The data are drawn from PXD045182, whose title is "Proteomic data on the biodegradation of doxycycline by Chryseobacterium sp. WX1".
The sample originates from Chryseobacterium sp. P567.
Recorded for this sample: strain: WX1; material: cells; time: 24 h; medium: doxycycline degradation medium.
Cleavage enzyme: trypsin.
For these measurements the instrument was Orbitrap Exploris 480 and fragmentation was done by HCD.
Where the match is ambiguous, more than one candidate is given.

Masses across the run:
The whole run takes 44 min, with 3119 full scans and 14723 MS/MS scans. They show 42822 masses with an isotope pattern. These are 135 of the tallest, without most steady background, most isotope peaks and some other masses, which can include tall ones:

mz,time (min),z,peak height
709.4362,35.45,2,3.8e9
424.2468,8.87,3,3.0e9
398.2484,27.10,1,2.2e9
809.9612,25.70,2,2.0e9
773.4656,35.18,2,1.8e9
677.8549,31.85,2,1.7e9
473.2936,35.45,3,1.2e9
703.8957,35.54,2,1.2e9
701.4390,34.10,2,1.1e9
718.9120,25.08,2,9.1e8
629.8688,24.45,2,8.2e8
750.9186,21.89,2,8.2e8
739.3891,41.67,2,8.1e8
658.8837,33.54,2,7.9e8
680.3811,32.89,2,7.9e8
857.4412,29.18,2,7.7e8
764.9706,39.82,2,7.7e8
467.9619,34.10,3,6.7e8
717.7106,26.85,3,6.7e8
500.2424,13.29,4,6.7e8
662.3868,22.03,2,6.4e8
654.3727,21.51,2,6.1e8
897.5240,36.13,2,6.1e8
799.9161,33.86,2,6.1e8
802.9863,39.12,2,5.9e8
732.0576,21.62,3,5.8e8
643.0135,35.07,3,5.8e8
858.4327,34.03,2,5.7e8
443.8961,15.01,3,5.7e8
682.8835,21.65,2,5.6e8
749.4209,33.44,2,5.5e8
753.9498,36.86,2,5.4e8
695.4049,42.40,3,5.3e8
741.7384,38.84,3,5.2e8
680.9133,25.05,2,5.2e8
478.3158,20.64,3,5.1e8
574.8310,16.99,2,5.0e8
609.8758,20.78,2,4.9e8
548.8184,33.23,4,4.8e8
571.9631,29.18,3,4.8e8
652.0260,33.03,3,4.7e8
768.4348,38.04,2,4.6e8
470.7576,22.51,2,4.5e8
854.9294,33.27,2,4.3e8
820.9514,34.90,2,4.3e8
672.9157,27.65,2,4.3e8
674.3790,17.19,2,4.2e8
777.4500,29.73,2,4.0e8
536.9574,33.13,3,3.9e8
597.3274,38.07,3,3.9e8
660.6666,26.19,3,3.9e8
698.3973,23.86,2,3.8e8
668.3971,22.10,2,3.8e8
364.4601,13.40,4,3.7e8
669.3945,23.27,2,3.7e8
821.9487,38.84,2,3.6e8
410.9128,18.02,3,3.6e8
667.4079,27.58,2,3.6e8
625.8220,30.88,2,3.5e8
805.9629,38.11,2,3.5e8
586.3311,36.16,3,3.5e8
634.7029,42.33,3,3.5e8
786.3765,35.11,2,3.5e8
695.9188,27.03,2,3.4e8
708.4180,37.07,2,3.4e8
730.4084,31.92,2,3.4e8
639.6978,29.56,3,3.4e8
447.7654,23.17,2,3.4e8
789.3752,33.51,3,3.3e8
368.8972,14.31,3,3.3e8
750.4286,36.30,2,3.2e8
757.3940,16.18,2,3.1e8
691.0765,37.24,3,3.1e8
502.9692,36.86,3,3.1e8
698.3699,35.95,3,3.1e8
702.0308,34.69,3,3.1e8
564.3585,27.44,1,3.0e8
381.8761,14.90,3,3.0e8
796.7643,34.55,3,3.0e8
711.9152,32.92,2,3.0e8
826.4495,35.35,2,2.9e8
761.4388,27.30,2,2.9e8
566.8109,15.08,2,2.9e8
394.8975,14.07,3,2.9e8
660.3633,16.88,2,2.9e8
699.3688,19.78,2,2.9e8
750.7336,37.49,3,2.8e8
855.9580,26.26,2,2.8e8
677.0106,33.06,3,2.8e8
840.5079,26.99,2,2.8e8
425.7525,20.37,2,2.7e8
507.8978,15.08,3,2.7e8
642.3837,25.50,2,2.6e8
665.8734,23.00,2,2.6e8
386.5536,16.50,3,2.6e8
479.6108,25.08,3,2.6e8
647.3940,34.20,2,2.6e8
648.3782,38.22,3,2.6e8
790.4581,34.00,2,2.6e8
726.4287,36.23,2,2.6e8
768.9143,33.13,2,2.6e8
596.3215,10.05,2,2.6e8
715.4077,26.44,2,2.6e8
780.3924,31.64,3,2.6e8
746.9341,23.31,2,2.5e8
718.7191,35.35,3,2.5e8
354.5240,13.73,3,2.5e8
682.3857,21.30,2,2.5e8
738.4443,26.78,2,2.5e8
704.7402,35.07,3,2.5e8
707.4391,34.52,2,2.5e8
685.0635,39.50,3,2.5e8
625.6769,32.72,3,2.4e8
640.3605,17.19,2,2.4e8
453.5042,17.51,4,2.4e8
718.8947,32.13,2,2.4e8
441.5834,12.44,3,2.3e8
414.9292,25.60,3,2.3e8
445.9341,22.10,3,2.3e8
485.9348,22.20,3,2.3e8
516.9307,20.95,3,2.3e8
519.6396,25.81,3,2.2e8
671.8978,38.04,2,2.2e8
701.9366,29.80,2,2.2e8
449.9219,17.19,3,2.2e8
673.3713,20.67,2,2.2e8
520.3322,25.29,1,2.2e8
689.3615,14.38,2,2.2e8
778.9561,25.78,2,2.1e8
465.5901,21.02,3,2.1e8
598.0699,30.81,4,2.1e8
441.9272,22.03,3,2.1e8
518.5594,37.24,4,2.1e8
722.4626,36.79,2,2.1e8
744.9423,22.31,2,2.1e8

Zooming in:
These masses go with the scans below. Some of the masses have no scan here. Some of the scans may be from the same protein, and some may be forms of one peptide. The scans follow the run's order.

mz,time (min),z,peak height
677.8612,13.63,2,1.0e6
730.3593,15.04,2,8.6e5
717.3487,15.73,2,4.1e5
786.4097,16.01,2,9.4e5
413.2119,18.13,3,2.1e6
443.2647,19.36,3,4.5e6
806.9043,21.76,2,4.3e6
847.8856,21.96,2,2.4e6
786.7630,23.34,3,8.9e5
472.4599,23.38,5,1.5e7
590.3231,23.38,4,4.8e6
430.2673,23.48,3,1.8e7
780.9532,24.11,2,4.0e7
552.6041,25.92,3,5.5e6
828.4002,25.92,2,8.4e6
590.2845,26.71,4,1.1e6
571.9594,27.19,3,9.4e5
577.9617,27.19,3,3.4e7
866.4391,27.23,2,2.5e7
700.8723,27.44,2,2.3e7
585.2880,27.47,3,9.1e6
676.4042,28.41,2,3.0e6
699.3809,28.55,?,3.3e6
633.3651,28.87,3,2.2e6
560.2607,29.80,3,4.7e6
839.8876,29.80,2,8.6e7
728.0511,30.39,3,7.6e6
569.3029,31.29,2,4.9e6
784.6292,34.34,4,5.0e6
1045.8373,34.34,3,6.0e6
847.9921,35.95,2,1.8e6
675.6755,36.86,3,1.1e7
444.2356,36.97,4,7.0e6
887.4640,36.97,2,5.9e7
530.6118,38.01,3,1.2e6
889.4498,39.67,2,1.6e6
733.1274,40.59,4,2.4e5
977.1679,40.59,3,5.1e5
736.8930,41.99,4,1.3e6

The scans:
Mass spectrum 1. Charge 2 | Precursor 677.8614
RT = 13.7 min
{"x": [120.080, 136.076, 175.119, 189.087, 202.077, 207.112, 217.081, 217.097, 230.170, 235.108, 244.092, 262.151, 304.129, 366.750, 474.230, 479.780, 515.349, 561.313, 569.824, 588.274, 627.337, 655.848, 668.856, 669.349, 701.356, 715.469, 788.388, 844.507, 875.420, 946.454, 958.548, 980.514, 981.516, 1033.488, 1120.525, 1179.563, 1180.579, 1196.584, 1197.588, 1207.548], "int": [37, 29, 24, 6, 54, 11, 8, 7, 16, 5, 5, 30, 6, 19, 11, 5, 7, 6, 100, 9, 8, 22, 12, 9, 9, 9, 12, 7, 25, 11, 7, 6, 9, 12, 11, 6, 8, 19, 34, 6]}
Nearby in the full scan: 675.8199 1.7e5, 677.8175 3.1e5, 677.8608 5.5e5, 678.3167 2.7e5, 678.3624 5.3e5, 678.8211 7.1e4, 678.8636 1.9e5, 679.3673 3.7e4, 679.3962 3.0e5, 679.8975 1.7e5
Identified fragments: y1 +R (175.119), y4(2+) +SLK[TMT6plex] (366.750), y7(2+) +YNE (569.824), y8(2+) +D (627.337), b2 +TD (217.081), y2-17 (515.349), y4-17 (715.469), y5-17 (844.507), y6-17 (958.548), y6-17(2+) (479.780), y7-17(2+) (561.313), a2 (189.087), parent-18(2+) (668.856), parent-17(2+) (669.349), int NE (244.092), imm(Y) (136.076), tag ion (230.170)
Assignment: TDYNESLK[TMT6plex]R, secure

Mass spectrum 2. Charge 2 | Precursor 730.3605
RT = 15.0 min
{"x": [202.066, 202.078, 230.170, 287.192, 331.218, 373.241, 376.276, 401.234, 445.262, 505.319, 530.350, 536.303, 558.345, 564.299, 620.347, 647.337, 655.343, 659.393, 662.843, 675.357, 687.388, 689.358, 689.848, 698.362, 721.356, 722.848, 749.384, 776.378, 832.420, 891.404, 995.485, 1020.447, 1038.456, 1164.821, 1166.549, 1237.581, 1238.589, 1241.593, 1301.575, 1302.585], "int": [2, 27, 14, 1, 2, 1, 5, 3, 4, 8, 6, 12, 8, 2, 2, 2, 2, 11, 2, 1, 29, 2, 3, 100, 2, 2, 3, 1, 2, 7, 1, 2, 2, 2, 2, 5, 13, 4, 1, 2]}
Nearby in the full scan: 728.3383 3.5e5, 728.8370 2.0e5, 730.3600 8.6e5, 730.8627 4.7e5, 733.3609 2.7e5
Identified fragments: y1 +K[TMT6plex] (376.276), y2 +E (505.319), y3 +D (620.347), y4 +E (749.384), b1 +[TMT6plex]-G (287.192), b2 +N (401.234), b3 +Y (564.299), y5-64 (832.420), y6-64 (995.485), b4-64 (647.337), b5-64 (776.378), b6-64 (891.404), b7-64 (1020.447), a2 (373.241), a3 (536.303), parent-64(2+) (698.362), parent-18(2+) (721.356), tag ion (230.170)
Assignment: [TMT6plex]-GNYM[Oxidation]EDEK[TMT6plex], probable

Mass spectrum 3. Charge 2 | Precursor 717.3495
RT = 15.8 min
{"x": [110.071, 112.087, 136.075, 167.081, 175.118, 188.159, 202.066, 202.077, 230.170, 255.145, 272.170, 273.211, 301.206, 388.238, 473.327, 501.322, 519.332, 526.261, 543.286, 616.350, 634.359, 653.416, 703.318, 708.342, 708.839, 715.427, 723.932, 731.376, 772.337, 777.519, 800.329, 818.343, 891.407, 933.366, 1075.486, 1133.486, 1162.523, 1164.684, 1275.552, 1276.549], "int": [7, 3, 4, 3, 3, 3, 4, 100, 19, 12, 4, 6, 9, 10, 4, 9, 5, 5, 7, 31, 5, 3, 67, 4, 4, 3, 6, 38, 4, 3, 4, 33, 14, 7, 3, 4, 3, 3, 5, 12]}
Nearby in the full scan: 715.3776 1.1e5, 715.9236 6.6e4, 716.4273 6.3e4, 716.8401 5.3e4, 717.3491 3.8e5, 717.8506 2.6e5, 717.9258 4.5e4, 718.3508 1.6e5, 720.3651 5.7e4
Identified fragments: y1 +R (175.118), y2 +P (272.170), y5 +PSS (543.286), y6 +C[Carbamidomethyl] (703.318), y7 +N[Deamidated] (818.343), y8 +N[Deamidated] (933.366), y10 +SL (1133.486), b1 +[TMT6plex]-A (301.206), b2 +S (388.238), b3 +L (501.322), b4 +N[Deamidated] (616.350), b5 +N[Deamidated] (731.376), b6 +C[Carbamidomethyl] (891.407), b8 +PS (1075.486), b9 +S (1162.523), y2-17 (255.145), y5-17 (526.261), y7-18 (800.329), a1 (273.211), a3 (473.327), parent-18(2+) (708.342), parent-17(2+) (708.839), imm(R-17) (112.087), tag ion (230.170)
Assignment: [TMT6plex]-ASLN[Deamidated]N[Deamidated]C[Carbamidomethyl]PSSPR, secure

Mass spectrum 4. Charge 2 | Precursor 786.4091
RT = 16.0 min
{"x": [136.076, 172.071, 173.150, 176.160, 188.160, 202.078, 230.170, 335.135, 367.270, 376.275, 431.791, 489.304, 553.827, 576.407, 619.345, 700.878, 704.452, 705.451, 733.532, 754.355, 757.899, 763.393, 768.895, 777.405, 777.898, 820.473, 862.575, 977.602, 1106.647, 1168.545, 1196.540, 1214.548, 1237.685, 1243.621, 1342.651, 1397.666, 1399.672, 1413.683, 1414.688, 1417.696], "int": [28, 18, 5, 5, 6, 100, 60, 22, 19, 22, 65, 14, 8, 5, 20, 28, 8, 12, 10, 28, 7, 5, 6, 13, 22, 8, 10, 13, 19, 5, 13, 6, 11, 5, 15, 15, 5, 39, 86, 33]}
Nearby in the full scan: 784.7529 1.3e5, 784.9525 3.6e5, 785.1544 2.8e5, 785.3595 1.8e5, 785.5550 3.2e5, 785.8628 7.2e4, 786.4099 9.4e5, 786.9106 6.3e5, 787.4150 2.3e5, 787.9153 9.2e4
Identified fragments: y1 +K[TMT6plex] (376.275), y2 +K[TMT6plex] (733.532), y3 +E (862.575), y4 +D (977.602), y4(2+) (489.304), y5 +E (1106.647), y5(2+) (553.827), y6 +M (1237.685), y6(2+) (619.345), y7(2+) +Y (700.878), y8(2+) +N (757.899), b2 +GN (172.071), b3 +Y (335.135), b8 (1196.540), a8 (1168.545), parent-18(2+) (777.405), parent-17(2+) (777.898), imm(Y) (136.076), tag ion (230.170)
Assignment: GNYMEDEK[TMT6plex]K[TMT6plex], secure

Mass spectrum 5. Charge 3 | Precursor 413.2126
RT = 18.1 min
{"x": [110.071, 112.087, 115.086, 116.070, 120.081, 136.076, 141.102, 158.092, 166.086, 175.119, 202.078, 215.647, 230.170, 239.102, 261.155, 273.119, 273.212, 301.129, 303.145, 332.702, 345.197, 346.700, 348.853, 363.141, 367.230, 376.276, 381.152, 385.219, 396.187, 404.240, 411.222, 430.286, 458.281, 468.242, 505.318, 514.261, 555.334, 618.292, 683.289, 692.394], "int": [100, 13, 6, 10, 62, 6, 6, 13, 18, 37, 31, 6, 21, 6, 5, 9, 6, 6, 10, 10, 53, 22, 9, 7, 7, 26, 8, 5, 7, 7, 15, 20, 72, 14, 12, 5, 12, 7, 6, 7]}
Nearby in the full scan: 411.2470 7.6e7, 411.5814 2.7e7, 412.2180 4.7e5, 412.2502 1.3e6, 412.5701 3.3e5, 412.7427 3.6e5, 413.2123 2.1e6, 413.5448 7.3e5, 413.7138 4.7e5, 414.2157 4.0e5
Identified fragments: y1 +F (166.086), y2 +H (303.145), y5 +HEN (683.289), b1 +[TMT6plex]-D (345.197), b2 +I (458.281), b3 +P (555.334), b4 +H (692.394), b4(2+) (346.700), b5(2+) +E (411.222), b6(2+) +N (468.242), a2 (430.286), int HEN-18 (363.141), int HEN (381.152), imm(H) (110.071), imm(F) (120.081), tag ion (230.170)
Assignment: [TMT6plex]-DIPHENHF, probable

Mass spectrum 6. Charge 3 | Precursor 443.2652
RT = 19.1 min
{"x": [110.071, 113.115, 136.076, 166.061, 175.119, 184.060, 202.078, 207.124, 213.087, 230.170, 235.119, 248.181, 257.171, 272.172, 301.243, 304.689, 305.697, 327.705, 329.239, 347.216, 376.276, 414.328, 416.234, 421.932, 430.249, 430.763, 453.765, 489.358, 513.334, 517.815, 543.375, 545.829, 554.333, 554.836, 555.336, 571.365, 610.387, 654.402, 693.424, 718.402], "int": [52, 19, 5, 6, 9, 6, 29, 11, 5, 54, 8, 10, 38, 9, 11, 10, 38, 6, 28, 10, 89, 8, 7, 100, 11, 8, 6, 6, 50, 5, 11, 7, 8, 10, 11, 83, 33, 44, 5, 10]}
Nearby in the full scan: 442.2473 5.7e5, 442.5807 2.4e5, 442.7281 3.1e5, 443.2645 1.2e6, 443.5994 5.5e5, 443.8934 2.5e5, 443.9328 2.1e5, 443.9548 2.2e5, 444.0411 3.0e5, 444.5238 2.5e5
Identified fragments: y1 +K[TMT6plex] (376.276), y2 +H (513.334), y2(2+) (257.171), y3 +P (610.387), y3(2+) (305.697), b1 +[TMT6plex]-V (329.239), b3 +IE (571.365), b4 +M[Oxidation] (718.402), y4-64 (693.424), b4-64 (654.402), a1 (301.243), a2 (414.328), a3 (543.375), parent-64(3+) (421.932), int PH-28 (207.124), int PH (235.119), imm(H) (110.071), tag ion (230.170)
Assignment: [TMT6plex]-VIEM[Oxidation]PHK[TMT6plex], probable

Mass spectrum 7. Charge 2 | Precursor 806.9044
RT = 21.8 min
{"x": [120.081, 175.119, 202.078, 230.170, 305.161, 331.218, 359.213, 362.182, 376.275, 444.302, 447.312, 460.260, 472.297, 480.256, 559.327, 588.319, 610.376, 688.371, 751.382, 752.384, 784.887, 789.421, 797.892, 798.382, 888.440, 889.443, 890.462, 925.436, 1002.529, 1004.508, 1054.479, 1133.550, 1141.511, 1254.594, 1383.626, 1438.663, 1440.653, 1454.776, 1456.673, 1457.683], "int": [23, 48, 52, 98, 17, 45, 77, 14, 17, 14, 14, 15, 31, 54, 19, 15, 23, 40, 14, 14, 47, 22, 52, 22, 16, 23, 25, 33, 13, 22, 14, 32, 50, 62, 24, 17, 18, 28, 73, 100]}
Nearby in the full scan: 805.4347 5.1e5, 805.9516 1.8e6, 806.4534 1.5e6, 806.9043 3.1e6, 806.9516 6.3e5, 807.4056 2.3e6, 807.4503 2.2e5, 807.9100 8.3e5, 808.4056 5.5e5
Identified fragments: y1 +R (175.119), y4 +TGF (480.256), y8 (925.436), y9 +E (1054.479), y10 +S (1141.511), y11 +L (1254.594), b1 +[TMT6plex]-E (359.213), b2 +L (472.297), b3 +S (559.327), b4 +E (688.371), b5 +T (789.421), b6 +T (890.462), b7 +N (1004.508), b8 +E (1133.550), y2-17 (305.161), y3-17 (362.182), a1 (331.218), a2 (444.302), parent-18(2+) (797.892), imm(F) (120.081), tag ion (230.170)
Assignment: [TMT6plex]-ELSETTNETGFR, secure

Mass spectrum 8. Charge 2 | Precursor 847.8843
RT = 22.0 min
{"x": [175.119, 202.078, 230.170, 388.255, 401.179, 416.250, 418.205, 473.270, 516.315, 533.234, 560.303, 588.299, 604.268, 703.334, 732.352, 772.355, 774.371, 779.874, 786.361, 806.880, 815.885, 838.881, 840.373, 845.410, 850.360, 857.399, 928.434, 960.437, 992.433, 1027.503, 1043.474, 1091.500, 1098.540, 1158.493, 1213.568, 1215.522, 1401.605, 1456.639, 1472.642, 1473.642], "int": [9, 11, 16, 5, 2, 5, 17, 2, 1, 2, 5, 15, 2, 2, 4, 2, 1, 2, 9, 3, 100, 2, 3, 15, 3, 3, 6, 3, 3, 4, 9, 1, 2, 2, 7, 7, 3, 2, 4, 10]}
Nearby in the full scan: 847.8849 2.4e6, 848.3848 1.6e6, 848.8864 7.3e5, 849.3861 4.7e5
Identified fragments: y1 +R (175.119), y3 +NE (418.205), y4 +D (533.234), y5 +A (604.268), y6 +V (703.334), y7 +A (774.371), y8 +A (845.410), y9 +D (960.437), b1 +[TMT6plex]-W (416.250), b2 +G (473.270), b3 +D (588.299), b5 +M[Oxidation]D (850.360), b7 +AA (992.433), b8 +V (1091.500), y3-17 (401.179), y10-64 (1043.474), y12-64 (1215.522), b5-64 (786.361), b6-64 (857.399), b7-64 (928.434), b8-64 (1027.503), b9-64 (1098.540), b10-64 (1213.568), a1 (388.255), a3 (560.303), parent-64(2+) (815.885), parent-18(2+) (838.881), tag ion (230.170)
Assignment: [TMT6plex]-WGDM[Oxidation]DAAVADNER, secure

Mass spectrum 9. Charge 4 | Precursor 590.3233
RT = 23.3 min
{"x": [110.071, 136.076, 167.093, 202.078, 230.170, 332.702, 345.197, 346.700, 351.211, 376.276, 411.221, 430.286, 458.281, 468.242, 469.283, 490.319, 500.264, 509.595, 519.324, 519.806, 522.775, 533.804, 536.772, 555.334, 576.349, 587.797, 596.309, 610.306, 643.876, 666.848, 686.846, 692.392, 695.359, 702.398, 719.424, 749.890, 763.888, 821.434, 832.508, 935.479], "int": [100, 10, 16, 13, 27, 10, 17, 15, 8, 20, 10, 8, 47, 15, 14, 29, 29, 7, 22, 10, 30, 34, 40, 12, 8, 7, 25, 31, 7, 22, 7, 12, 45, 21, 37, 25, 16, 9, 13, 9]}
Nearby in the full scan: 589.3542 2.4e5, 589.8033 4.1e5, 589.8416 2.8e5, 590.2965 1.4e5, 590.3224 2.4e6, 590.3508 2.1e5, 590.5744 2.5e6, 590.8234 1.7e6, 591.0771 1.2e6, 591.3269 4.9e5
Relative to scan 5, this peptide measures about 1120.65 Da heavier. The peaks in common include that scan's b1, b2, b3, b4, b4(2+), b5(2+) and b6(2+).
Identified fragments: y1 +K[TMT6plex] (376.276), y2 +N (490.319), y4 +QT (719.424), y5 +L (832.508), y9(2+) (643.876), b1 +[TMT6plex]-D (345.197), b2 +I (458.281), b3 +P (555.334), b4 +H (692.392), b4(2+) (346.700), b5 +E (821.434), b5(2+) (411.221), b6 +N (935.479), b6(2+) (468.242), b7(2+) +H (536.772), b8(2+) +F (610.306), b9(2+) +I (666.848), b10(2+) +G (695.359), b11(2+) +H (763.888), b11(3+) (509.595), y4-17 (702.398), y4-18(2+) (351.211), b10-17(2+) (686.846), a2 (430.286), imm(H) (110.071), tag ion (230.170)
Assignment: [TMT6plex]-DIPHENHFIGHLQTNK[TMT6plex], secure

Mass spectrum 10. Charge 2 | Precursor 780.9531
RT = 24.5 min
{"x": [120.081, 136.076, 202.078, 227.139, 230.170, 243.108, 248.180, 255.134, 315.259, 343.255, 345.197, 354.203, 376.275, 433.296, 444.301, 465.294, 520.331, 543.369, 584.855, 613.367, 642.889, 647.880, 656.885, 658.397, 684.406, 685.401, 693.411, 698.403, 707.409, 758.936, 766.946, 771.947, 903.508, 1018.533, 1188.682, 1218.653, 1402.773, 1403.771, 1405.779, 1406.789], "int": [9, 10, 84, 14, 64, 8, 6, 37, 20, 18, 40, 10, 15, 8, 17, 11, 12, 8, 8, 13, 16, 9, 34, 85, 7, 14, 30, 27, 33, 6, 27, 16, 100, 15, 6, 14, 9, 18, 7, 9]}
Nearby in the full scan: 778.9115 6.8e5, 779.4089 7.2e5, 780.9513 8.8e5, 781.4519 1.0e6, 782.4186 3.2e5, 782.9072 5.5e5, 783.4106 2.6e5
Identified fragments: y1 +K[TMT6plex] (376.275), y2 +G (433.296), y3 +S (520.331), y7 (903.508), y8 +D (1018.533), y10 +TV (1218.653), b1 +[TMT6plex]-I (343.255), b2 +T (444.301), b3 +V (543.369), b4 +D (658.397), a1 (315.259), parent-18(2+) (771.947), tag ion (230.170)
Assignment: [TMT6plex]-ITVDPGTQSGK[TMT6plex], secure

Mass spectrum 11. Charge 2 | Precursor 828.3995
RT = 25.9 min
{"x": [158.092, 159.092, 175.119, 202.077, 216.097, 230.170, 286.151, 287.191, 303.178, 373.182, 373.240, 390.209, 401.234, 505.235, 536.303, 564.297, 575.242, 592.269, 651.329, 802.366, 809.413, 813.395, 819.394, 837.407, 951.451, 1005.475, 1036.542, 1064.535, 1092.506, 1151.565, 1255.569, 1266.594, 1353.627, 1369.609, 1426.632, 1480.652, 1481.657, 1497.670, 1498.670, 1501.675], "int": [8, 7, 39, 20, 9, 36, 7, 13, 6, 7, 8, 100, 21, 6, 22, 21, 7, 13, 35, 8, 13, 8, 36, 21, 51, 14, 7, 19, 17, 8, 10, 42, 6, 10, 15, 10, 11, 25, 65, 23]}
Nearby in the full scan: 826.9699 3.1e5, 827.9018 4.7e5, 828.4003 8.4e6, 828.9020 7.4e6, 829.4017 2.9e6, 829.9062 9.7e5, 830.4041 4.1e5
Identified fragments: y1 +R (175.119), y2 +Q (303.178), y3 +S (390.209), y4 +D (505.235), y5 +S (592.269), y7 +NI (819.394), y8 +W (1005.475), y9 +S (1092.506), y10 +Y (1255.569), y11 +N (1369.609), b1 +[TMT6plex]-G (287.191), b2 +N (401.234), b3 +Y (564.297), b4 +S (651.329), b5 +W (837.407), b6 +N (951.451), b7 +I (1064.535), b8 +S (1151.565), b9 +D (1266.594), b10 +S (1353.627), y1-17 (158.092), y2-17 (286.151), y3-17 (373.182), y5-17 (575.242), y7-17 (802.366), a2 (373.240), a3 (536.303), a5 (809.413), a7 (1036.542), int SQ (216.097), imm(W) (159.092), tag ion (230.170)
Assignment: [TMT6plex]-GNYSWNISDSQR, secure

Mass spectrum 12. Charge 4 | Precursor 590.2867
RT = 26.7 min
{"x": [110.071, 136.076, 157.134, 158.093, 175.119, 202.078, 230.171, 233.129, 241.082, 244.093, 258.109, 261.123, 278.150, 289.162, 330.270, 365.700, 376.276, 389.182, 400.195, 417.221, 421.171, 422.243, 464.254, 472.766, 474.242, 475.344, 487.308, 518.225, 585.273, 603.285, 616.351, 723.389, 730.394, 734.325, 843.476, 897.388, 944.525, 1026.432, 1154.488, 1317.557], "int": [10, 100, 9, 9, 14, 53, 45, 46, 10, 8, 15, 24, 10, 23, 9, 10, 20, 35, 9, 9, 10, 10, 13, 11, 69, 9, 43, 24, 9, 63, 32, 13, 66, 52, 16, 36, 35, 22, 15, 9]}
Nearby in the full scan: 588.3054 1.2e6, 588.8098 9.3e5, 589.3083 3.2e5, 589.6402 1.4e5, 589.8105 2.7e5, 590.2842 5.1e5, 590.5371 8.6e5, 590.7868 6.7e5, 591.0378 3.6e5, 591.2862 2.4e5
Identified fragments: y1 +R (175.119), y3 +GG (289.162), y4 +Q (417.221), y5 +G (474.242), y6 +E (603.285), y7 +M (734.325), y8 +Y (897.388), y9 +E (1026.432), y10 +Q (1154.488), y11 +Y (1317.557), b2 +K[TMT6plex]E (487.308), b3 +E (616.351), b4 +N (730.394), b4(2+) (365.700), b5 +L (843.476), b5(2+) (422.243), b6 +T (944.525), b6(2+) (472.766), y1-17 (158.093), y4-17 (400.195), y6-18 (585.273), b6-17(2+) (464.254), a1 (330.270), int PY-28 (233.129), int EN (244.093), int QE (258.109), int PY (261.123), int PYQ (389.182), int YQE (421.171), int PYQE (518.225), imm(Y) (136.076), tag ion (230.171)
Assignment: K[TMT6plex]EENLTPYQEYMEGQGGR, probable

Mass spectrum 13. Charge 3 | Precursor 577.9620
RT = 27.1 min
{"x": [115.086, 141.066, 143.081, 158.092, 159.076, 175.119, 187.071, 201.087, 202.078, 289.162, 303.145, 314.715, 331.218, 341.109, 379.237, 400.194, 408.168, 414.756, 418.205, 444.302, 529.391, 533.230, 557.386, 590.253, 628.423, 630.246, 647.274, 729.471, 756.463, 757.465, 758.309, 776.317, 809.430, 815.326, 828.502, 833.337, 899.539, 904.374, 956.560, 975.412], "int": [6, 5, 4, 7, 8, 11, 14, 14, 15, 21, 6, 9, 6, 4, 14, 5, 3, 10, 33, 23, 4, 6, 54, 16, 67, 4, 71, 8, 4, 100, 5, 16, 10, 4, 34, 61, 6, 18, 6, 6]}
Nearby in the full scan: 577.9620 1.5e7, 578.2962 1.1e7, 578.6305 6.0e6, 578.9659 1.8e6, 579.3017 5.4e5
Identified fragments: y1 +R (175.119), y3 +GG (289.162), y4 +E (418.205), y5 +D (533.230), y6 +G (590.253), y7 +G (647.274), y8 +E (776.317), y9 +G (833.337), y10 +A (904.374), y11 +A (975.412), b1 +[TMT6plex]-T (331.218), b2 +L (444.302), b3 +L (557.386), b4 +A (628.423), b5 +E (757.465), b6 +A (828.502), b7 +A (899.539), b8 +G (956.560), y1-17 (158.092), y4-18 (400.194), y7-17 (630.246), y8-18 (758.309), y9-18 (815.326), y9-18(2+) (408.168), a3 (529.391), a5 (729.471), int AA-28 (115.086), int AA (143.081), int GE-28 (159.076), int GE (187.071), int AE (201.087)
Assignment: [TMT6plex]-TLLAEAAGEGGDEGGR, secure

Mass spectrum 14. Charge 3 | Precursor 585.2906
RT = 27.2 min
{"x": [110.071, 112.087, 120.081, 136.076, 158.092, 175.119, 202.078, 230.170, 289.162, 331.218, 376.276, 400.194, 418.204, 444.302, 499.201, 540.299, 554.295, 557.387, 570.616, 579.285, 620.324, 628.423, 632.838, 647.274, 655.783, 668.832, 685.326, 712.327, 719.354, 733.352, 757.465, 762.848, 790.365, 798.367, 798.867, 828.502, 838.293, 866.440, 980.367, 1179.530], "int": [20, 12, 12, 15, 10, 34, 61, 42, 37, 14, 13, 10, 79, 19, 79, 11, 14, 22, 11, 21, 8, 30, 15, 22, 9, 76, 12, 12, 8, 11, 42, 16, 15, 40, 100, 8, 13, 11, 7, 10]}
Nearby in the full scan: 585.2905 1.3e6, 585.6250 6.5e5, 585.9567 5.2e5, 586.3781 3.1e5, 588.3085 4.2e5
Against scan 13, this peptide measures about 21.99 Da heavier. Recurring here: scan 13's b3, b4, b5, b6, y1, y3, y4 and y7.
Identified fragments: y1 +R (175.119), y3 +GG (289.162), y4 +E (418.204), y7 +GGD (647.274), y11(2+) (499.201), y14(2+) +LAE (655.783), y15(2+) +L (712.327), b1 +[TMT6plex]-T (331.218), b2 +L (444.302), b3 +L (557.387), b4 +A (628.423), b5 +E (757.465), b6 +A (828.502), y1-17 (158.092), y4-18 (400.194), y9-17 (838.293), y11-17 (980.367), parent-18(3+) (579.285), imm(R-17) (112.087), tag ion (230.170)
Assignment: [TMT6plex]-TLLAEAAGEGGDEGGR and a sodium ion in place of a proton (+21.982 Da), position not fixed by the fragments, probable

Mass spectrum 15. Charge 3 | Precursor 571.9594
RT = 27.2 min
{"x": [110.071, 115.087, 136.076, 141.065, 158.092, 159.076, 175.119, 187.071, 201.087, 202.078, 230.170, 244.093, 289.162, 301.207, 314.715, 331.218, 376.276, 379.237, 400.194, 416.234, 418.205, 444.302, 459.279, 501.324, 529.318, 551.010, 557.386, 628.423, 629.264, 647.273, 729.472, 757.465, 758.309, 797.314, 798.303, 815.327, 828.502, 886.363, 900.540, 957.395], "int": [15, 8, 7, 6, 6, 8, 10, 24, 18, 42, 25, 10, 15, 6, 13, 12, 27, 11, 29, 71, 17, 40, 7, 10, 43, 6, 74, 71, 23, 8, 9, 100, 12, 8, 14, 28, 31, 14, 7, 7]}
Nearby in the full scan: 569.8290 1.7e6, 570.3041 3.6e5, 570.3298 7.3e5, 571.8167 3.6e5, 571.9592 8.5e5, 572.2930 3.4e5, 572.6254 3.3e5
Identified fragments: nothing assigned
Assignment: unidentified

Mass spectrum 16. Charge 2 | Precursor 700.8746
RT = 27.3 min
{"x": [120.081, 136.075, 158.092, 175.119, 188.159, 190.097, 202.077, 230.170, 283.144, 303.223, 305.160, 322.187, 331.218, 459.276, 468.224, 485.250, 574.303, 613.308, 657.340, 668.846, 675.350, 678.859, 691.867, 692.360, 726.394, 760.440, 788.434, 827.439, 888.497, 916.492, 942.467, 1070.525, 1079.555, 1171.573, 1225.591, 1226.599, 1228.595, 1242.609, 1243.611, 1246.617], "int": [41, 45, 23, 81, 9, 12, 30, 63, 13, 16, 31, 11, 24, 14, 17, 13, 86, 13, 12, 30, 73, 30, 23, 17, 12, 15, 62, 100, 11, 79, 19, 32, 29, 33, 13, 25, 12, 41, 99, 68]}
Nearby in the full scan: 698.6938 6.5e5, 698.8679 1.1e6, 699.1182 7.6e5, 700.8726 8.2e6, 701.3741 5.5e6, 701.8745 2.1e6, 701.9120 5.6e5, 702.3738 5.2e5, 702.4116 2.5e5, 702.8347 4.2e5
Identified fragments: y1 +R (175.119), y2 +F (322.187), y3 +Y (485.250), y4 +Q (613.308), y5 +I (726.394), y6 +T (827.439), y7 +D (942.467), y8 +Q (1070.525), b1 +[TMT6plex]-T (331.218), b2 +Q (459.276), b3 +D (574.303), b4 +T (675.350), b5 +I (788.434), b6 +Q (916.492), b7 +Y (1079.555), y1-17 (158.092), y2-17 (305.160), y3-17 (468.224), b4-18 (657.340), a1 (303.223), a5 (760.440), a6 (888.497), parent-18(2+) (691.867), parent-17(2+) (692.360), imm(F) (120.081), imm(Y) (136.075), tag ion (230.170)
Assignment: [TMT6plex]-TQDTIQYFR, secure

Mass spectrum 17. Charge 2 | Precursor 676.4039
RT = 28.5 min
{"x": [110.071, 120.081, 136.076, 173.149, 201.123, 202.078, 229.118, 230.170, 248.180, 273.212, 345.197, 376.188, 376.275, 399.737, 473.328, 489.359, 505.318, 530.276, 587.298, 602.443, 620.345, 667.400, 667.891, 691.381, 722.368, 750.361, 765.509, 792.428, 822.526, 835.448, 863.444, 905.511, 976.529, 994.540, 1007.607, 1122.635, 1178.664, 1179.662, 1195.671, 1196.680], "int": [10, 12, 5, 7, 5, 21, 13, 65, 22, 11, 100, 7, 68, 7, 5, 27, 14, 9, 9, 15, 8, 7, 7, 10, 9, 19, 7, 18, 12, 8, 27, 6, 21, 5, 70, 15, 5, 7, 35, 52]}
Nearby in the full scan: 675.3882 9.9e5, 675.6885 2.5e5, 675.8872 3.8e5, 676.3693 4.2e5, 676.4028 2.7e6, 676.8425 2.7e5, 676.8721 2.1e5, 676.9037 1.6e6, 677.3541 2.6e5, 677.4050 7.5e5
Identified fragments: y1 +K[TMT6plex] (376.275), y2 +I (489.359), y3 +L (602.443), y4 +Y (765.509), y5 +G (822.526), y7 +GQ (1007.607), b1 +[TMT6plex]-D (345.197), b3 +GQ (530.276), b4 +G (587.298), b5 +Y (750.361), b6 +L (863.444), b7 +I (976.529), a5 (722.368), a6 (835.448), parent-18(2+) (667.400), parent-17(2+) (667.891), imm(Y) (136.076), tag ion (230.170)
Assignment: [TMT6plex]-DGQGYLIK[TMT6plex], secure

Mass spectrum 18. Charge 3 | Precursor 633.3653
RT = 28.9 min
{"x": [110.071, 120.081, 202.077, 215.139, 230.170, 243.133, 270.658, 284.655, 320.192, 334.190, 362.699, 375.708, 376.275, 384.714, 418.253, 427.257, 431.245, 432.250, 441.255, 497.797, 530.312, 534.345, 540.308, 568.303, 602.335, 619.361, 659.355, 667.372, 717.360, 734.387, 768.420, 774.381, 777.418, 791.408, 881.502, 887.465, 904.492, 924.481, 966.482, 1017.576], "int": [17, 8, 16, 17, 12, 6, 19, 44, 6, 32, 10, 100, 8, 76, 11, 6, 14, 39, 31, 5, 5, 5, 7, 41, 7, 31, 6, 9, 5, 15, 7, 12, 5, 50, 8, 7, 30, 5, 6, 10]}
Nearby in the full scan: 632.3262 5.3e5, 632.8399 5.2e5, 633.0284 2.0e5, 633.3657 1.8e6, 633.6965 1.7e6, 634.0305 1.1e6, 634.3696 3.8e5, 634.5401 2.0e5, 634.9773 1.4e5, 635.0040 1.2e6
Identified fragments: y3 +K[TMT6plex]EN (619.361), y4 +N[Deamidated] (734.387), y5 +G (791.408), y6 +L (904.492), y7 +I (1017.576), b2 +[TMT6plex]-SN (431.245), b3 +H (568.303), b3(2+) (284.655), b4 +V (667.372), b4(2+) (334.190), b5 +T (768.420), b5(2+) (384.714), b6 +L (881.502), b6(2+) (441.255), b7(2+) +I (497.797), y3-17 (602.335), y4-17 (717.360), y5-17 (774.381), y6-17 (887.465), b5-18(2+) (375.708), b6-18(2+) (432.250), a3 (540.308), int TL (215.139), int GN[Deamidated]K[TMT6plex] (530.312), int GN[Deamidated]K[TMT6plex]E (659.355), imm(H) (110.071), tag ion (230.170)
Assignment: [TMT6plex]-SNHVTLILGN[Deamidated]K[TMT6plex]EN, probable

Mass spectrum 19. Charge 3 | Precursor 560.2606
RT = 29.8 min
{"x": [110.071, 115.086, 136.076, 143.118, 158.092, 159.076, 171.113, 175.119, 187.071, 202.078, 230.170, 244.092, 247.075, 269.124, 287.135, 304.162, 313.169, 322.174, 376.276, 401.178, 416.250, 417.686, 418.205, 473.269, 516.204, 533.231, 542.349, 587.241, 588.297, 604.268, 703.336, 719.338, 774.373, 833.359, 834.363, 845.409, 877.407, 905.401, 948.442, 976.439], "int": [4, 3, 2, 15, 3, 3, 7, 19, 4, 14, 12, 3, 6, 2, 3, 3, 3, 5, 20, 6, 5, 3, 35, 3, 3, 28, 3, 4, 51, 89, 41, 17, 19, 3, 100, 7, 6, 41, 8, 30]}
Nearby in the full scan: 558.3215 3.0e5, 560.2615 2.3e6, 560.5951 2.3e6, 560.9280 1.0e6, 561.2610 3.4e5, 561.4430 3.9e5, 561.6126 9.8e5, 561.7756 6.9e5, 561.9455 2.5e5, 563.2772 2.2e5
Against scan 8, the neutral mass is about 15.99 Da lighter. Shared peaks include that scan's b3, y1, y3, y4, y5, y6, y7 and y8. Shifted by that mass: that scan's b5 to 834.363, b7 to 976.439.
Identified fragments: y1 +R (175.119), y2 +E (304.162), y3 +N (418.205), y4 +D (533.231), y5 +A (604.268), y6 +V (703.336), y7 +A (774.373), y8 +A (845.409), b1 +[TMT6plex]-W (416.250), b2 +G (473.269), b3 +D (588.297), b4 +M (719.338), b5 +D (834.363), b6 +A (905.401), b7 +A (976.439), y1-17 (158.092), y2-17 (287.135), y3-17 (401.178), y4-17 (516.204), y5-17 (587.241), a6 (877.407), a7 (948.442), int AV-28 (143.118), int DA-28 (159.076), int AV (171.113), int DA (187.071), int NE (244.092), int DM (247.075), tag ion (230.170)
Assignment: [TMT6plex]-WGDMDAAVADNER, secure

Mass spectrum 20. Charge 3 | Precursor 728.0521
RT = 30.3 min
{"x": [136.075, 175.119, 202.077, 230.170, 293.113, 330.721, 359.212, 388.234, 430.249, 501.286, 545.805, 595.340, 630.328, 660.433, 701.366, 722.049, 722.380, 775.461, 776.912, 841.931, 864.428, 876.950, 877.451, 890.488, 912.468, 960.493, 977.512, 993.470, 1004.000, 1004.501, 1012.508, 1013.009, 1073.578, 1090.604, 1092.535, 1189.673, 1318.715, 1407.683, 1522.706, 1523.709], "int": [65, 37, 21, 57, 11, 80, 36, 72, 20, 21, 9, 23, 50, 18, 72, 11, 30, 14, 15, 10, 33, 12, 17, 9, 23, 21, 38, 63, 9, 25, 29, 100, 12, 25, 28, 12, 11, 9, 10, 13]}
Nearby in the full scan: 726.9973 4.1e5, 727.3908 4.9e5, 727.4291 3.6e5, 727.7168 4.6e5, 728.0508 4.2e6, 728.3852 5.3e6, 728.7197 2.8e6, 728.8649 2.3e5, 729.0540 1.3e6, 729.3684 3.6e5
Identified fragments: y1 +R (175.119), y3 +QK[TMT6plex] (660.433), y3(2+) (330.721), y4 +D (775.461), y4(2+) (388.234), y5 +D (890.488), y6 +S (977.512), y7 +L (1090.604), y7(2+) (545.805), y8 +V (1189.673), y8(2+) (595.340), y9 +E (1318.715), y11(2+) +AY (776.912), y13(2+) +AE (876.950), y14(2+) +A (912.468), b1 +[TMT6plex]-E (359.212), b2 +A (430.249), b3 +A (501.286), b4 +E (630.328), b5 +A (701.366), b6 +Y (864.428), b7 +E (993.470), b8 +V (1092.535), b11 +LSD (1407.683), b12 +D (1522.706), y6-17 (960.493), y7-17 (1073.578), parent-18(3+) (722.049), parent-17(3+) (722.380), int YE (293.113), imm(Y) (136.075), tag ion (230.170), y13(2+) iso1 (877.451), b12 iso1 (1523.709)
Assignment: [TMT6plex]-EAAEAYEVLSDDQK[TMT6plex]R, secure

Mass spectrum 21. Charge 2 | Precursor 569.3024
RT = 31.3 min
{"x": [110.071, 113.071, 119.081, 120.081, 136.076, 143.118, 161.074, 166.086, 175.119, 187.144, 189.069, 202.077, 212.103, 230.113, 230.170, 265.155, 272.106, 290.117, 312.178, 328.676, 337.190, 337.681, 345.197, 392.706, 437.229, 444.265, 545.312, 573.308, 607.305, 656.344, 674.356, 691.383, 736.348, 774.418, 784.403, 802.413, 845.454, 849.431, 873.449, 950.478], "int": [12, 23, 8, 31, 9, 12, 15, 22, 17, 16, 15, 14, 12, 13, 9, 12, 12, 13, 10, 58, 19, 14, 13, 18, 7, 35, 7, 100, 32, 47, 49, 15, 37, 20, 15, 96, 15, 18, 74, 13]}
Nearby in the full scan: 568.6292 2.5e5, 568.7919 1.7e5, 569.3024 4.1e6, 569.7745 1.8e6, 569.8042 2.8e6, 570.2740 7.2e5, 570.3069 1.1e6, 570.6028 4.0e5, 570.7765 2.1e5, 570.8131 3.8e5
Identified fragments: y1 +F (166.086), y2 +V (265.155), b1 +[TMT6plex]-D (345.197), b2 +V (444.265), b3 +E (573.308), b4 +T (674.356), b5 +Q (802.413), b6 +A (873.449), b4-18 (656.344), b5-18 (784.403), a3 (545.312), a5 (774.418), a6 (845.454), int TQ-18 (212.103), int TQ (230.113), imm(F) (120.081), tag ion (230.170)
Assignment: [TMT6plex]-DVETQAVF, secure

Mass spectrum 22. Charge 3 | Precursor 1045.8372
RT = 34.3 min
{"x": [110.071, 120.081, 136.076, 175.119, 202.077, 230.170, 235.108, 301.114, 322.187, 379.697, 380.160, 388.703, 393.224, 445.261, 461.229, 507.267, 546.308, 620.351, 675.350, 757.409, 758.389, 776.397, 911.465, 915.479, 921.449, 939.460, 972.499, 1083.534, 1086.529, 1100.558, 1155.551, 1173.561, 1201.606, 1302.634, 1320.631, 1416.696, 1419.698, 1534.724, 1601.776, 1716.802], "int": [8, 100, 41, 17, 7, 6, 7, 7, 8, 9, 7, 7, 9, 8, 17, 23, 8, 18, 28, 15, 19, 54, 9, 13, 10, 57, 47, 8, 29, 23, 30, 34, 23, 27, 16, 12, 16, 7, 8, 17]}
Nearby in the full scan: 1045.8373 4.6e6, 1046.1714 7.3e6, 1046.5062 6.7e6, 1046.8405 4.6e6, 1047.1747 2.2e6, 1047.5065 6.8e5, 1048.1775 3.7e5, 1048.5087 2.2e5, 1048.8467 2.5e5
Identified fragments: y1 +R (175.119), y2 +F (322.187), y3 +A (393.224), y4 +N (507.267), y5 +L (620.351), y6 +H (757.409), y8 +GT (915.479), y9 +G (972.499), y10 +Q (1100.558), y11 +T (1201.606), y13 +NT (1416.696), y15 +GQ (1601.776), y16 +N[Deamidated] (1716.802), b2 +[TMT6plex]-SQ (445.261), b3 +T (546.308), b4 +E (675.350), b5 +T (776.397), b6 +Y (939.460), b7 +F (1086.529), b8 +S (1173.561), b9 +F (1320.631), b10 +V (1419.698), b11 +N[Deamidated] (1534.724), y10-17 (1083.534), b5-18 (758.389), b6-18 (921.449), b8-18 (1155.551), a6 (911.465), int FS (235.108), int N[Deamidated]GQ (301.114), imm(H) (110.071), imm(F) (120.081), imm(Y) (136.076), tag ion (230.170)
Assignment: [TMT6plex]-SQTETYFSFVN[Deamidated]GQNTTQGGTHLNAFR, probable

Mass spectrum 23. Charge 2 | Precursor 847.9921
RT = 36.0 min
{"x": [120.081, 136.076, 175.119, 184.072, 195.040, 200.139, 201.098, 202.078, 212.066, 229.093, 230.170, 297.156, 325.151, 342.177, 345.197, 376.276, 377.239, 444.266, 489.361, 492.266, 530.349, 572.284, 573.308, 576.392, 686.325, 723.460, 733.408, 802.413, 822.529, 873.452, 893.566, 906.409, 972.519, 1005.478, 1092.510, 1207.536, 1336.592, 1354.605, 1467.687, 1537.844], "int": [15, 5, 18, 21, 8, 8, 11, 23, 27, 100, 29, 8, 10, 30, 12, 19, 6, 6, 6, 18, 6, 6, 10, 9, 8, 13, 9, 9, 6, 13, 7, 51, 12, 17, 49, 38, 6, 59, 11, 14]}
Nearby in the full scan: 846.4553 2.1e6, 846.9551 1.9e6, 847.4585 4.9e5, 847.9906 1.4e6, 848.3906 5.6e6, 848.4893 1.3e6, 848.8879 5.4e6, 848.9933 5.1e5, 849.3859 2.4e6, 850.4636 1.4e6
Relative to scan 21, this peptide measures about 557.38 Da heavier. Shared peaks include scan 21's b1, b2, b3, b5 and b6. Moved by the same mass: scan 21's y1 to 723.460 (y4 here), y2 to 822.529 (y5 here).
Identified fragments: y1 +K[TMT6plex] (376.276), y2 +L (489.361), y3 +S (576.392), y4 +F (723.460), y5 +V (822.529), y6 +A (893.566), b1 +[TMT6plex]-D (345.197), b2 +V (444.266), b3 +E (573.308), b5 +TQ (802.413), b6 +A (873.452), b7 +V (972.519), imm(F) (120.081), tag ion (230.170)
Assignment: [TMT6plex]-DVETQAVFSLK[TMT6plex], secure

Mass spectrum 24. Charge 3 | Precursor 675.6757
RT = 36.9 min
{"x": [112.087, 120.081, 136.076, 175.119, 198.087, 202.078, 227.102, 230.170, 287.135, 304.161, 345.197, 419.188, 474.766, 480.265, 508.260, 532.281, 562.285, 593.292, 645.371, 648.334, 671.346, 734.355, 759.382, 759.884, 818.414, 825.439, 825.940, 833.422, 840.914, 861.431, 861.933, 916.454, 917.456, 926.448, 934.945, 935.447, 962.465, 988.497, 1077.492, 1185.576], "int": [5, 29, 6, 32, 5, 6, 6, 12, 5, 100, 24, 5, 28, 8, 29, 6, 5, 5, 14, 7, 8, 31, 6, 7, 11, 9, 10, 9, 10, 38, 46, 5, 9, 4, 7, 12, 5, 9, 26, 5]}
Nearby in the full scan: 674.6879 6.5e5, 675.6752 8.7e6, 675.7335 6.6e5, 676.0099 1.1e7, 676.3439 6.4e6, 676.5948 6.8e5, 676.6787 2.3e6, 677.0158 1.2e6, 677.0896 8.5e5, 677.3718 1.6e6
Identified fragments: y1 +R (175.119), y2 +E (304.161), y3 +D (419.188), y7(2+) (474.766), y8(2+) +D (532.281), y12(2+) (759.382), y13(2+) +Y (840.914), b1 +[TMT6plex]-D (345.197), b2 +Y (508.260), b4 +PE (734.355), b5 +V (833.422), b6 +E (962.465), b7 +D (1077.492), b12(2+) (861.431), y2-17 (287.135), y5-17 (671.346), y6-17 (818.414), a2 (480.265), int PE (227.102), imm(R-17) (112.087), imm(F) (120.081), imm(Y) (136.076), tag ion (230.170), y12(2+) iso1 (759.884), b12(2+) iso1 (861.933)
Assignment: [TMT6plex]-DYPEVEDLFIRDER, secure

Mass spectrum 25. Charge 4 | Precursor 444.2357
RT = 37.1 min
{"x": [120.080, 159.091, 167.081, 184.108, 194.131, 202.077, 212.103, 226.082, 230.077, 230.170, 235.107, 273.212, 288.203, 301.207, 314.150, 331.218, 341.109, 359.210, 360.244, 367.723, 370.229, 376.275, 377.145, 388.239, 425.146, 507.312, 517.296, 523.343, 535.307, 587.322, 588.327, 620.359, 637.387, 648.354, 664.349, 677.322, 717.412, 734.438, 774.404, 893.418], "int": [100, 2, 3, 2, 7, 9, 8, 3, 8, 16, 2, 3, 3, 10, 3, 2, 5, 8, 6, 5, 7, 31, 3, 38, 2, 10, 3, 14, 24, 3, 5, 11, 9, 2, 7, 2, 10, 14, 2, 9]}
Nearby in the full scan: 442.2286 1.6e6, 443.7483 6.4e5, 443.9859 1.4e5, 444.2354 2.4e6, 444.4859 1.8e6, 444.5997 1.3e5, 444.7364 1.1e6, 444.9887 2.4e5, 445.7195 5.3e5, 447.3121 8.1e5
Identified fragments: y1 +K[TMT6plex] (376.275), y2 +F (523.343), y3 +N (637.387), y4 +P (734.438), y4(2+) (367.723), b1 +[TMT6plex]-A (301.207), b2 +S (388.239), b3 +F (535.307), b4 +E (664.349), b6 +ND (893.418), y3-17 (620.359), y4-17 (717.412), y4-17(2+) (359.210), b2-18 (370.229), b3-18 (517.296), a1 (273.212), a2 (360.244), a3 (507.312), int PN-28 (184.108), int PN (212.103), int ND (230.077), int SF (235.107), int NDF (377.145), imm(F) (120.080), tag ion (230.170)
Assignment: [TMT6plex]-ASFENDFPNFK[TMT6plex], secure

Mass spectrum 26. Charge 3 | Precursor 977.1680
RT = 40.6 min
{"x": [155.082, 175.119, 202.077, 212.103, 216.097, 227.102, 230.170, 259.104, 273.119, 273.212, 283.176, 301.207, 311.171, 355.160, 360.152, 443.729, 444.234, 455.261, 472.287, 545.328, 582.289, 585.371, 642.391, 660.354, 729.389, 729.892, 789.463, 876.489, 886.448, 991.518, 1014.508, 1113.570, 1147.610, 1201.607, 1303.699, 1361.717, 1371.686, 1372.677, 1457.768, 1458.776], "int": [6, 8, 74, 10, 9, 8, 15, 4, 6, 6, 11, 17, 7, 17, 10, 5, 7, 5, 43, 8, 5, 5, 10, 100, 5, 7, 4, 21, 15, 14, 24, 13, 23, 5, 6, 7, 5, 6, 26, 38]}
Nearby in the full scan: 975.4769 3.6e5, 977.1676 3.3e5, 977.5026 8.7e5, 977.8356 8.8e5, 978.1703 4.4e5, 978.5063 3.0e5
Identified fragments: y1 +R (175.119), y4 +PVT (472.287), y5 +L (585.371), y6 +G (642.391), y7 +F (789.463), y8 +S (876.489), y9 +D (991.518), y11 +GV (1147.610), y13 +GV (1303.699), y15 +PG (1457.768), y15(2+) (729.389), b1 +[TMT6plex]-A (301.207), b3 +PF (545.328), b4 +D (660.354), b6 +PE (886.448), b7 +Q (1014.508), b8 +V (1113.570), y4-17 (455.261), a1 (273.212), int PG (155.082), int PGG (212.103), int NT (216.097), int PE (227.102), int SGN (259.104), int GNT (273.119), int PGGV (311.171), int PEQ (355.160), int PFD (360.152), tag ion (230.170), y15(2+) iso1 (729.892), y15 iso1 (1458.776)
Assignment: [TMT6plex]-APFDPEQVSGNTPGGVGVDSFGLPVTR, secure

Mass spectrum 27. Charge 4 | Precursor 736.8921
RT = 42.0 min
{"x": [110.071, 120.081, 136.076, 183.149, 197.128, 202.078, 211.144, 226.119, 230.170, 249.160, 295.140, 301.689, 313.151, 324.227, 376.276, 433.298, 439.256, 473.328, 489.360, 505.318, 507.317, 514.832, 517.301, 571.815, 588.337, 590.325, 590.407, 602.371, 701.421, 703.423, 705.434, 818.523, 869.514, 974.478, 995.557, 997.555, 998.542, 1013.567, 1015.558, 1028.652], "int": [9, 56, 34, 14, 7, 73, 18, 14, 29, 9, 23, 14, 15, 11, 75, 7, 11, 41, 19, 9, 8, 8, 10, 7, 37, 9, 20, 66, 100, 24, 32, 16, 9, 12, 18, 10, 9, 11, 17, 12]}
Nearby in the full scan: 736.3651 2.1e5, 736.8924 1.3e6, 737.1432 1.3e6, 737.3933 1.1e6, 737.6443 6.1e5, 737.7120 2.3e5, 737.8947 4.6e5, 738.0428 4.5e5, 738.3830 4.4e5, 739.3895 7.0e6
Identified fragments: y1 +K[TMT6plex] (376.276), y2 +E (505.318), y3 +P (602.371), y3(2+) (301.689), y4 +T (703.423), y7 +PTN (1015.558), b3 +[TMT6plex]-GMV (517.301), b4 +A (588.337), b5 +I (701.421), b7 +PA (869.514), b9 +GS (1013.567), y7-18 (997.555), y7-17 (998.542), b9-18 (995.557), int IP-28 (183.149), int IP (211.144), int PAG (226.119), int PTN-18 (295.140), int PTN (313.151), imm(F) (120.081), tag ion (230.170)
Assignment: [TMT6plex]-GMVAIPAGSFVAGLADQDPTNTPEK[TMT6plex], probable

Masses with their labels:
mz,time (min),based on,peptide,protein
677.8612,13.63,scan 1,TDYNESLK[TMT6plex]R,a variant or close relative of gldK
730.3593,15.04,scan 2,[TMT6plex]-GNYM[Oxidation]EDEK[TMT6plex],gldK
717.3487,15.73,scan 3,[TMT6plex]-ASLN[Deamidated]N[Deamidated]C[Carbamidomethyl]PSSPR,rplV
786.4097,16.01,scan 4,GNYMEDEK[TMT6plex]K[TMT6plex],gldK
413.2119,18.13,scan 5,[TMT6plex]-DIPHENHF,Pyridoxal phosphate homeostasis protein (A0A411DLC6)
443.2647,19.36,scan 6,[TMT6plex]-VIEM[Oxidation]PHK[TMT6plex],GNAT family N-acetyltransferase (A0A411DMJ9)
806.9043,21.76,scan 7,[TMT6plex]-ELSETTNETGFR,GNAT family N-acetyltransferase (A0A411DMJ9)
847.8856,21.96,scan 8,[TMT6plex]-WGDM[Oxidation]DAAVADNER,gldK
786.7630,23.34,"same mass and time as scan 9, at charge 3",[TMT6plex]-DIPHENHFIGHLQTNK[TMT6plex],Pyridoxal phosphate homeostasis protein (A0A411DLC6)
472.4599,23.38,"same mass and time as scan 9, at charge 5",[TMT6plex]-DIPHENHFIGHLQTNK[TMT6plex],Pyridoxal phosphate homeostasis protein (A0A411DLC6)
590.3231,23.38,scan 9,[TMT6plex]-DIPHENHFIGHLQTNK[TMT6plex],Pyridoxal phosphate homeostasis protein (A0A411DLC6)
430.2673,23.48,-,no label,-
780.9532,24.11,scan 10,[TMT6plex]-ITVDPGTQSGK[TMT6plex],dnaJ
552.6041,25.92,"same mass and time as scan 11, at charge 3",[TMT6plex]-GNYSWNISDSQR,SusC/RagA family TonB-linked outer membrane protein (A0A411DRF0)
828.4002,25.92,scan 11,[TMT6plex]-GNYSWNISDSQR,SusC/RagA family TonB-linked outer membrane protein (A0A411DRF0)
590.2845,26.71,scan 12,K[TMT6plex]EENLTPYQEYMEGQGGR,gldK
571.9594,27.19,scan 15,no label,-
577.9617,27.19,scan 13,[TMT6plex]-TLLAEAAGEGGDEGGR,gldK
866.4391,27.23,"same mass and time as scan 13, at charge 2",[TMT6plex]-TLLAEAAGEGGDEGGR,gldK
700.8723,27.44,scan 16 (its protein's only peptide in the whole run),[TMT6plex]-TQDTIQYFR,DsbA family oxidoreductase (A0A411DMM6) (rests on one peptide)
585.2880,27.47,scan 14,[TMT6plex]-TLLAEAAGEGGDEGGR + a sodium ion in place of a proton (+21.982 Da) (site open),gldK
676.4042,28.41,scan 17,[TMT6plex]-DGQGYLIK[TMT6plex],GNAT family N-acetyltransferase (A0A411DMJ9)
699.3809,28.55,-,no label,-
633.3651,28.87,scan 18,[TMT6plex]-SNHVTLILGN[Deamidated]K[TMT6plex]EN,rplV
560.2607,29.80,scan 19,[TMT6plex]-WGDMDAAVADNER,gldK
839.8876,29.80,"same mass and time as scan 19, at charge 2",[TMT6plex]-WGDMDAAVADNER,gldK
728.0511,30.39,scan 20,[TMT6plex]-EAAEAYEVLSDDQK[TMT6plex]R,dnaJ
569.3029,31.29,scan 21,[TMT6plex]-DVETQAVF,DNA topoisomerase (ATP-hydrolyzing) (A0A0N0ZYD3)
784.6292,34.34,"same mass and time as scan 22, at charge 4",[TMT6plex]-SQTETYFSFVN[Deamidated]GQNTTQGGTHLNAFR,DNA topoisomerase (ATP-hydrolyzing) (A0A0N0ZYD3)
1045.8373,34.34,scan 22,[TMT6plex]-SQTETYFSFVN[Deamidated]GQNTTQGGTHLNAFR,DNA topoisomerase (ATP-hydrolyzing) (A0A0N0ZYD3)
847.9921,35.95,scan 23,[TMT6plex]-DVETQAVFSLK[TMT6plex],DNA topoisomerase (ATP-hydrolyzing) (A0A0N0ZYD3)
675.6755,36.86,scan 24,[TMT6plex]-DYPEVEDLFIRDER,GNAT family N-acetyltransferase (A0A411DMJ9)
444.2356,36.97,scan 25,[TMT6plex]-ASFENDFPNFK[TMT6plex],GNAT family N-acetyltransferase (A0A411DMJ9)
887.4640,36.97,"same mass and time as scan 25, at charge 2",[TMT6plex]-ASFENDFPNFK[TMT6plex],GNAT family N-acetyltransferase (A0A411DMJ9)
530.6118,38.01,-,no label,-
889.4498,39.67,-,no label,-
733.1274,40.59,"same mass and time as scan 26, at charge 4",[TMT6plex]-APFDPEQVSGNTPGGVGVDSFGLPVTR,SusC/RagA family TonB-linked outer membrane protein (A0A411DRF0)
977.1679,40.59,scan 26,[TMT6plex]-APFDPEQVSGNTPGGVGVDSFGLPVTR,SusC/RagA family TonB-linked outer membrane protein (A0A411DRF0)
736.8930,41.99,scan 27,[TMT6plex]-GMVAIPAGSFVAGLADQDPTNTPEK[TMT6plex],gldK

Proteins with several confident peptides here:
- Scans 1, 2, 4, 8, 12, 13, 14, 19 and 27: 7 peptides of Gliding motility lipoprotein GldK (gldK, A0A411DPX8, Chryseobacterium indologenes) or of its close relatives.
- Scans 3 and 18: 2 peptides of Large ribosomal subunit protein uL22 (rplV, A0A0N0ZX59, Chryseobacterium indologenes). These scans cover residues 22-32 and 120-132 of its 132 residues.
- Scans 5 and 9: 2 peptides of Pyridoxal phosphate homeostasis protein (EU348_08170, A0A411DLC6, Chryseobacterium indologenes). These scans cover residues 72-87 of its 246 residues.
- Scans 6, 7, 17, 24 and 25: 5 peptides of GNAT family N-acetyltransferase (EU348_10545, A0A411DMJ9, Chryseobacterium indologenes). These scans cover residues 115-126, 331-341, 463-470, 483-496 and 764-770 of its 802 residues.
- Scans 10 and 20: 2 peptides of Chaperone protein DnaJ (dnaJ, A0A1Z3VXR9, Chryseobacterium indologenes). These scans cover residues 49-63 and 293-303 of its 372 residues.
- Scans 11 and 26: 2 peptides of SusC/RagA family TonB-linked outer membrane protein (EU348_17845, A0A411DRF0, Chryseobacterium indologenes). These scans cover residues 410-421 and 950-976 of its 986 residues.
- Scans 21, 22 and 23: 3 peptides of DNA topoisomerase (ATP-hydrolyzing) (AOB46_00075, A0A0N0ZYD3, Chryseobacterium indologenes). These scans cover residues 248-273 and 428-438 of its 628 residues.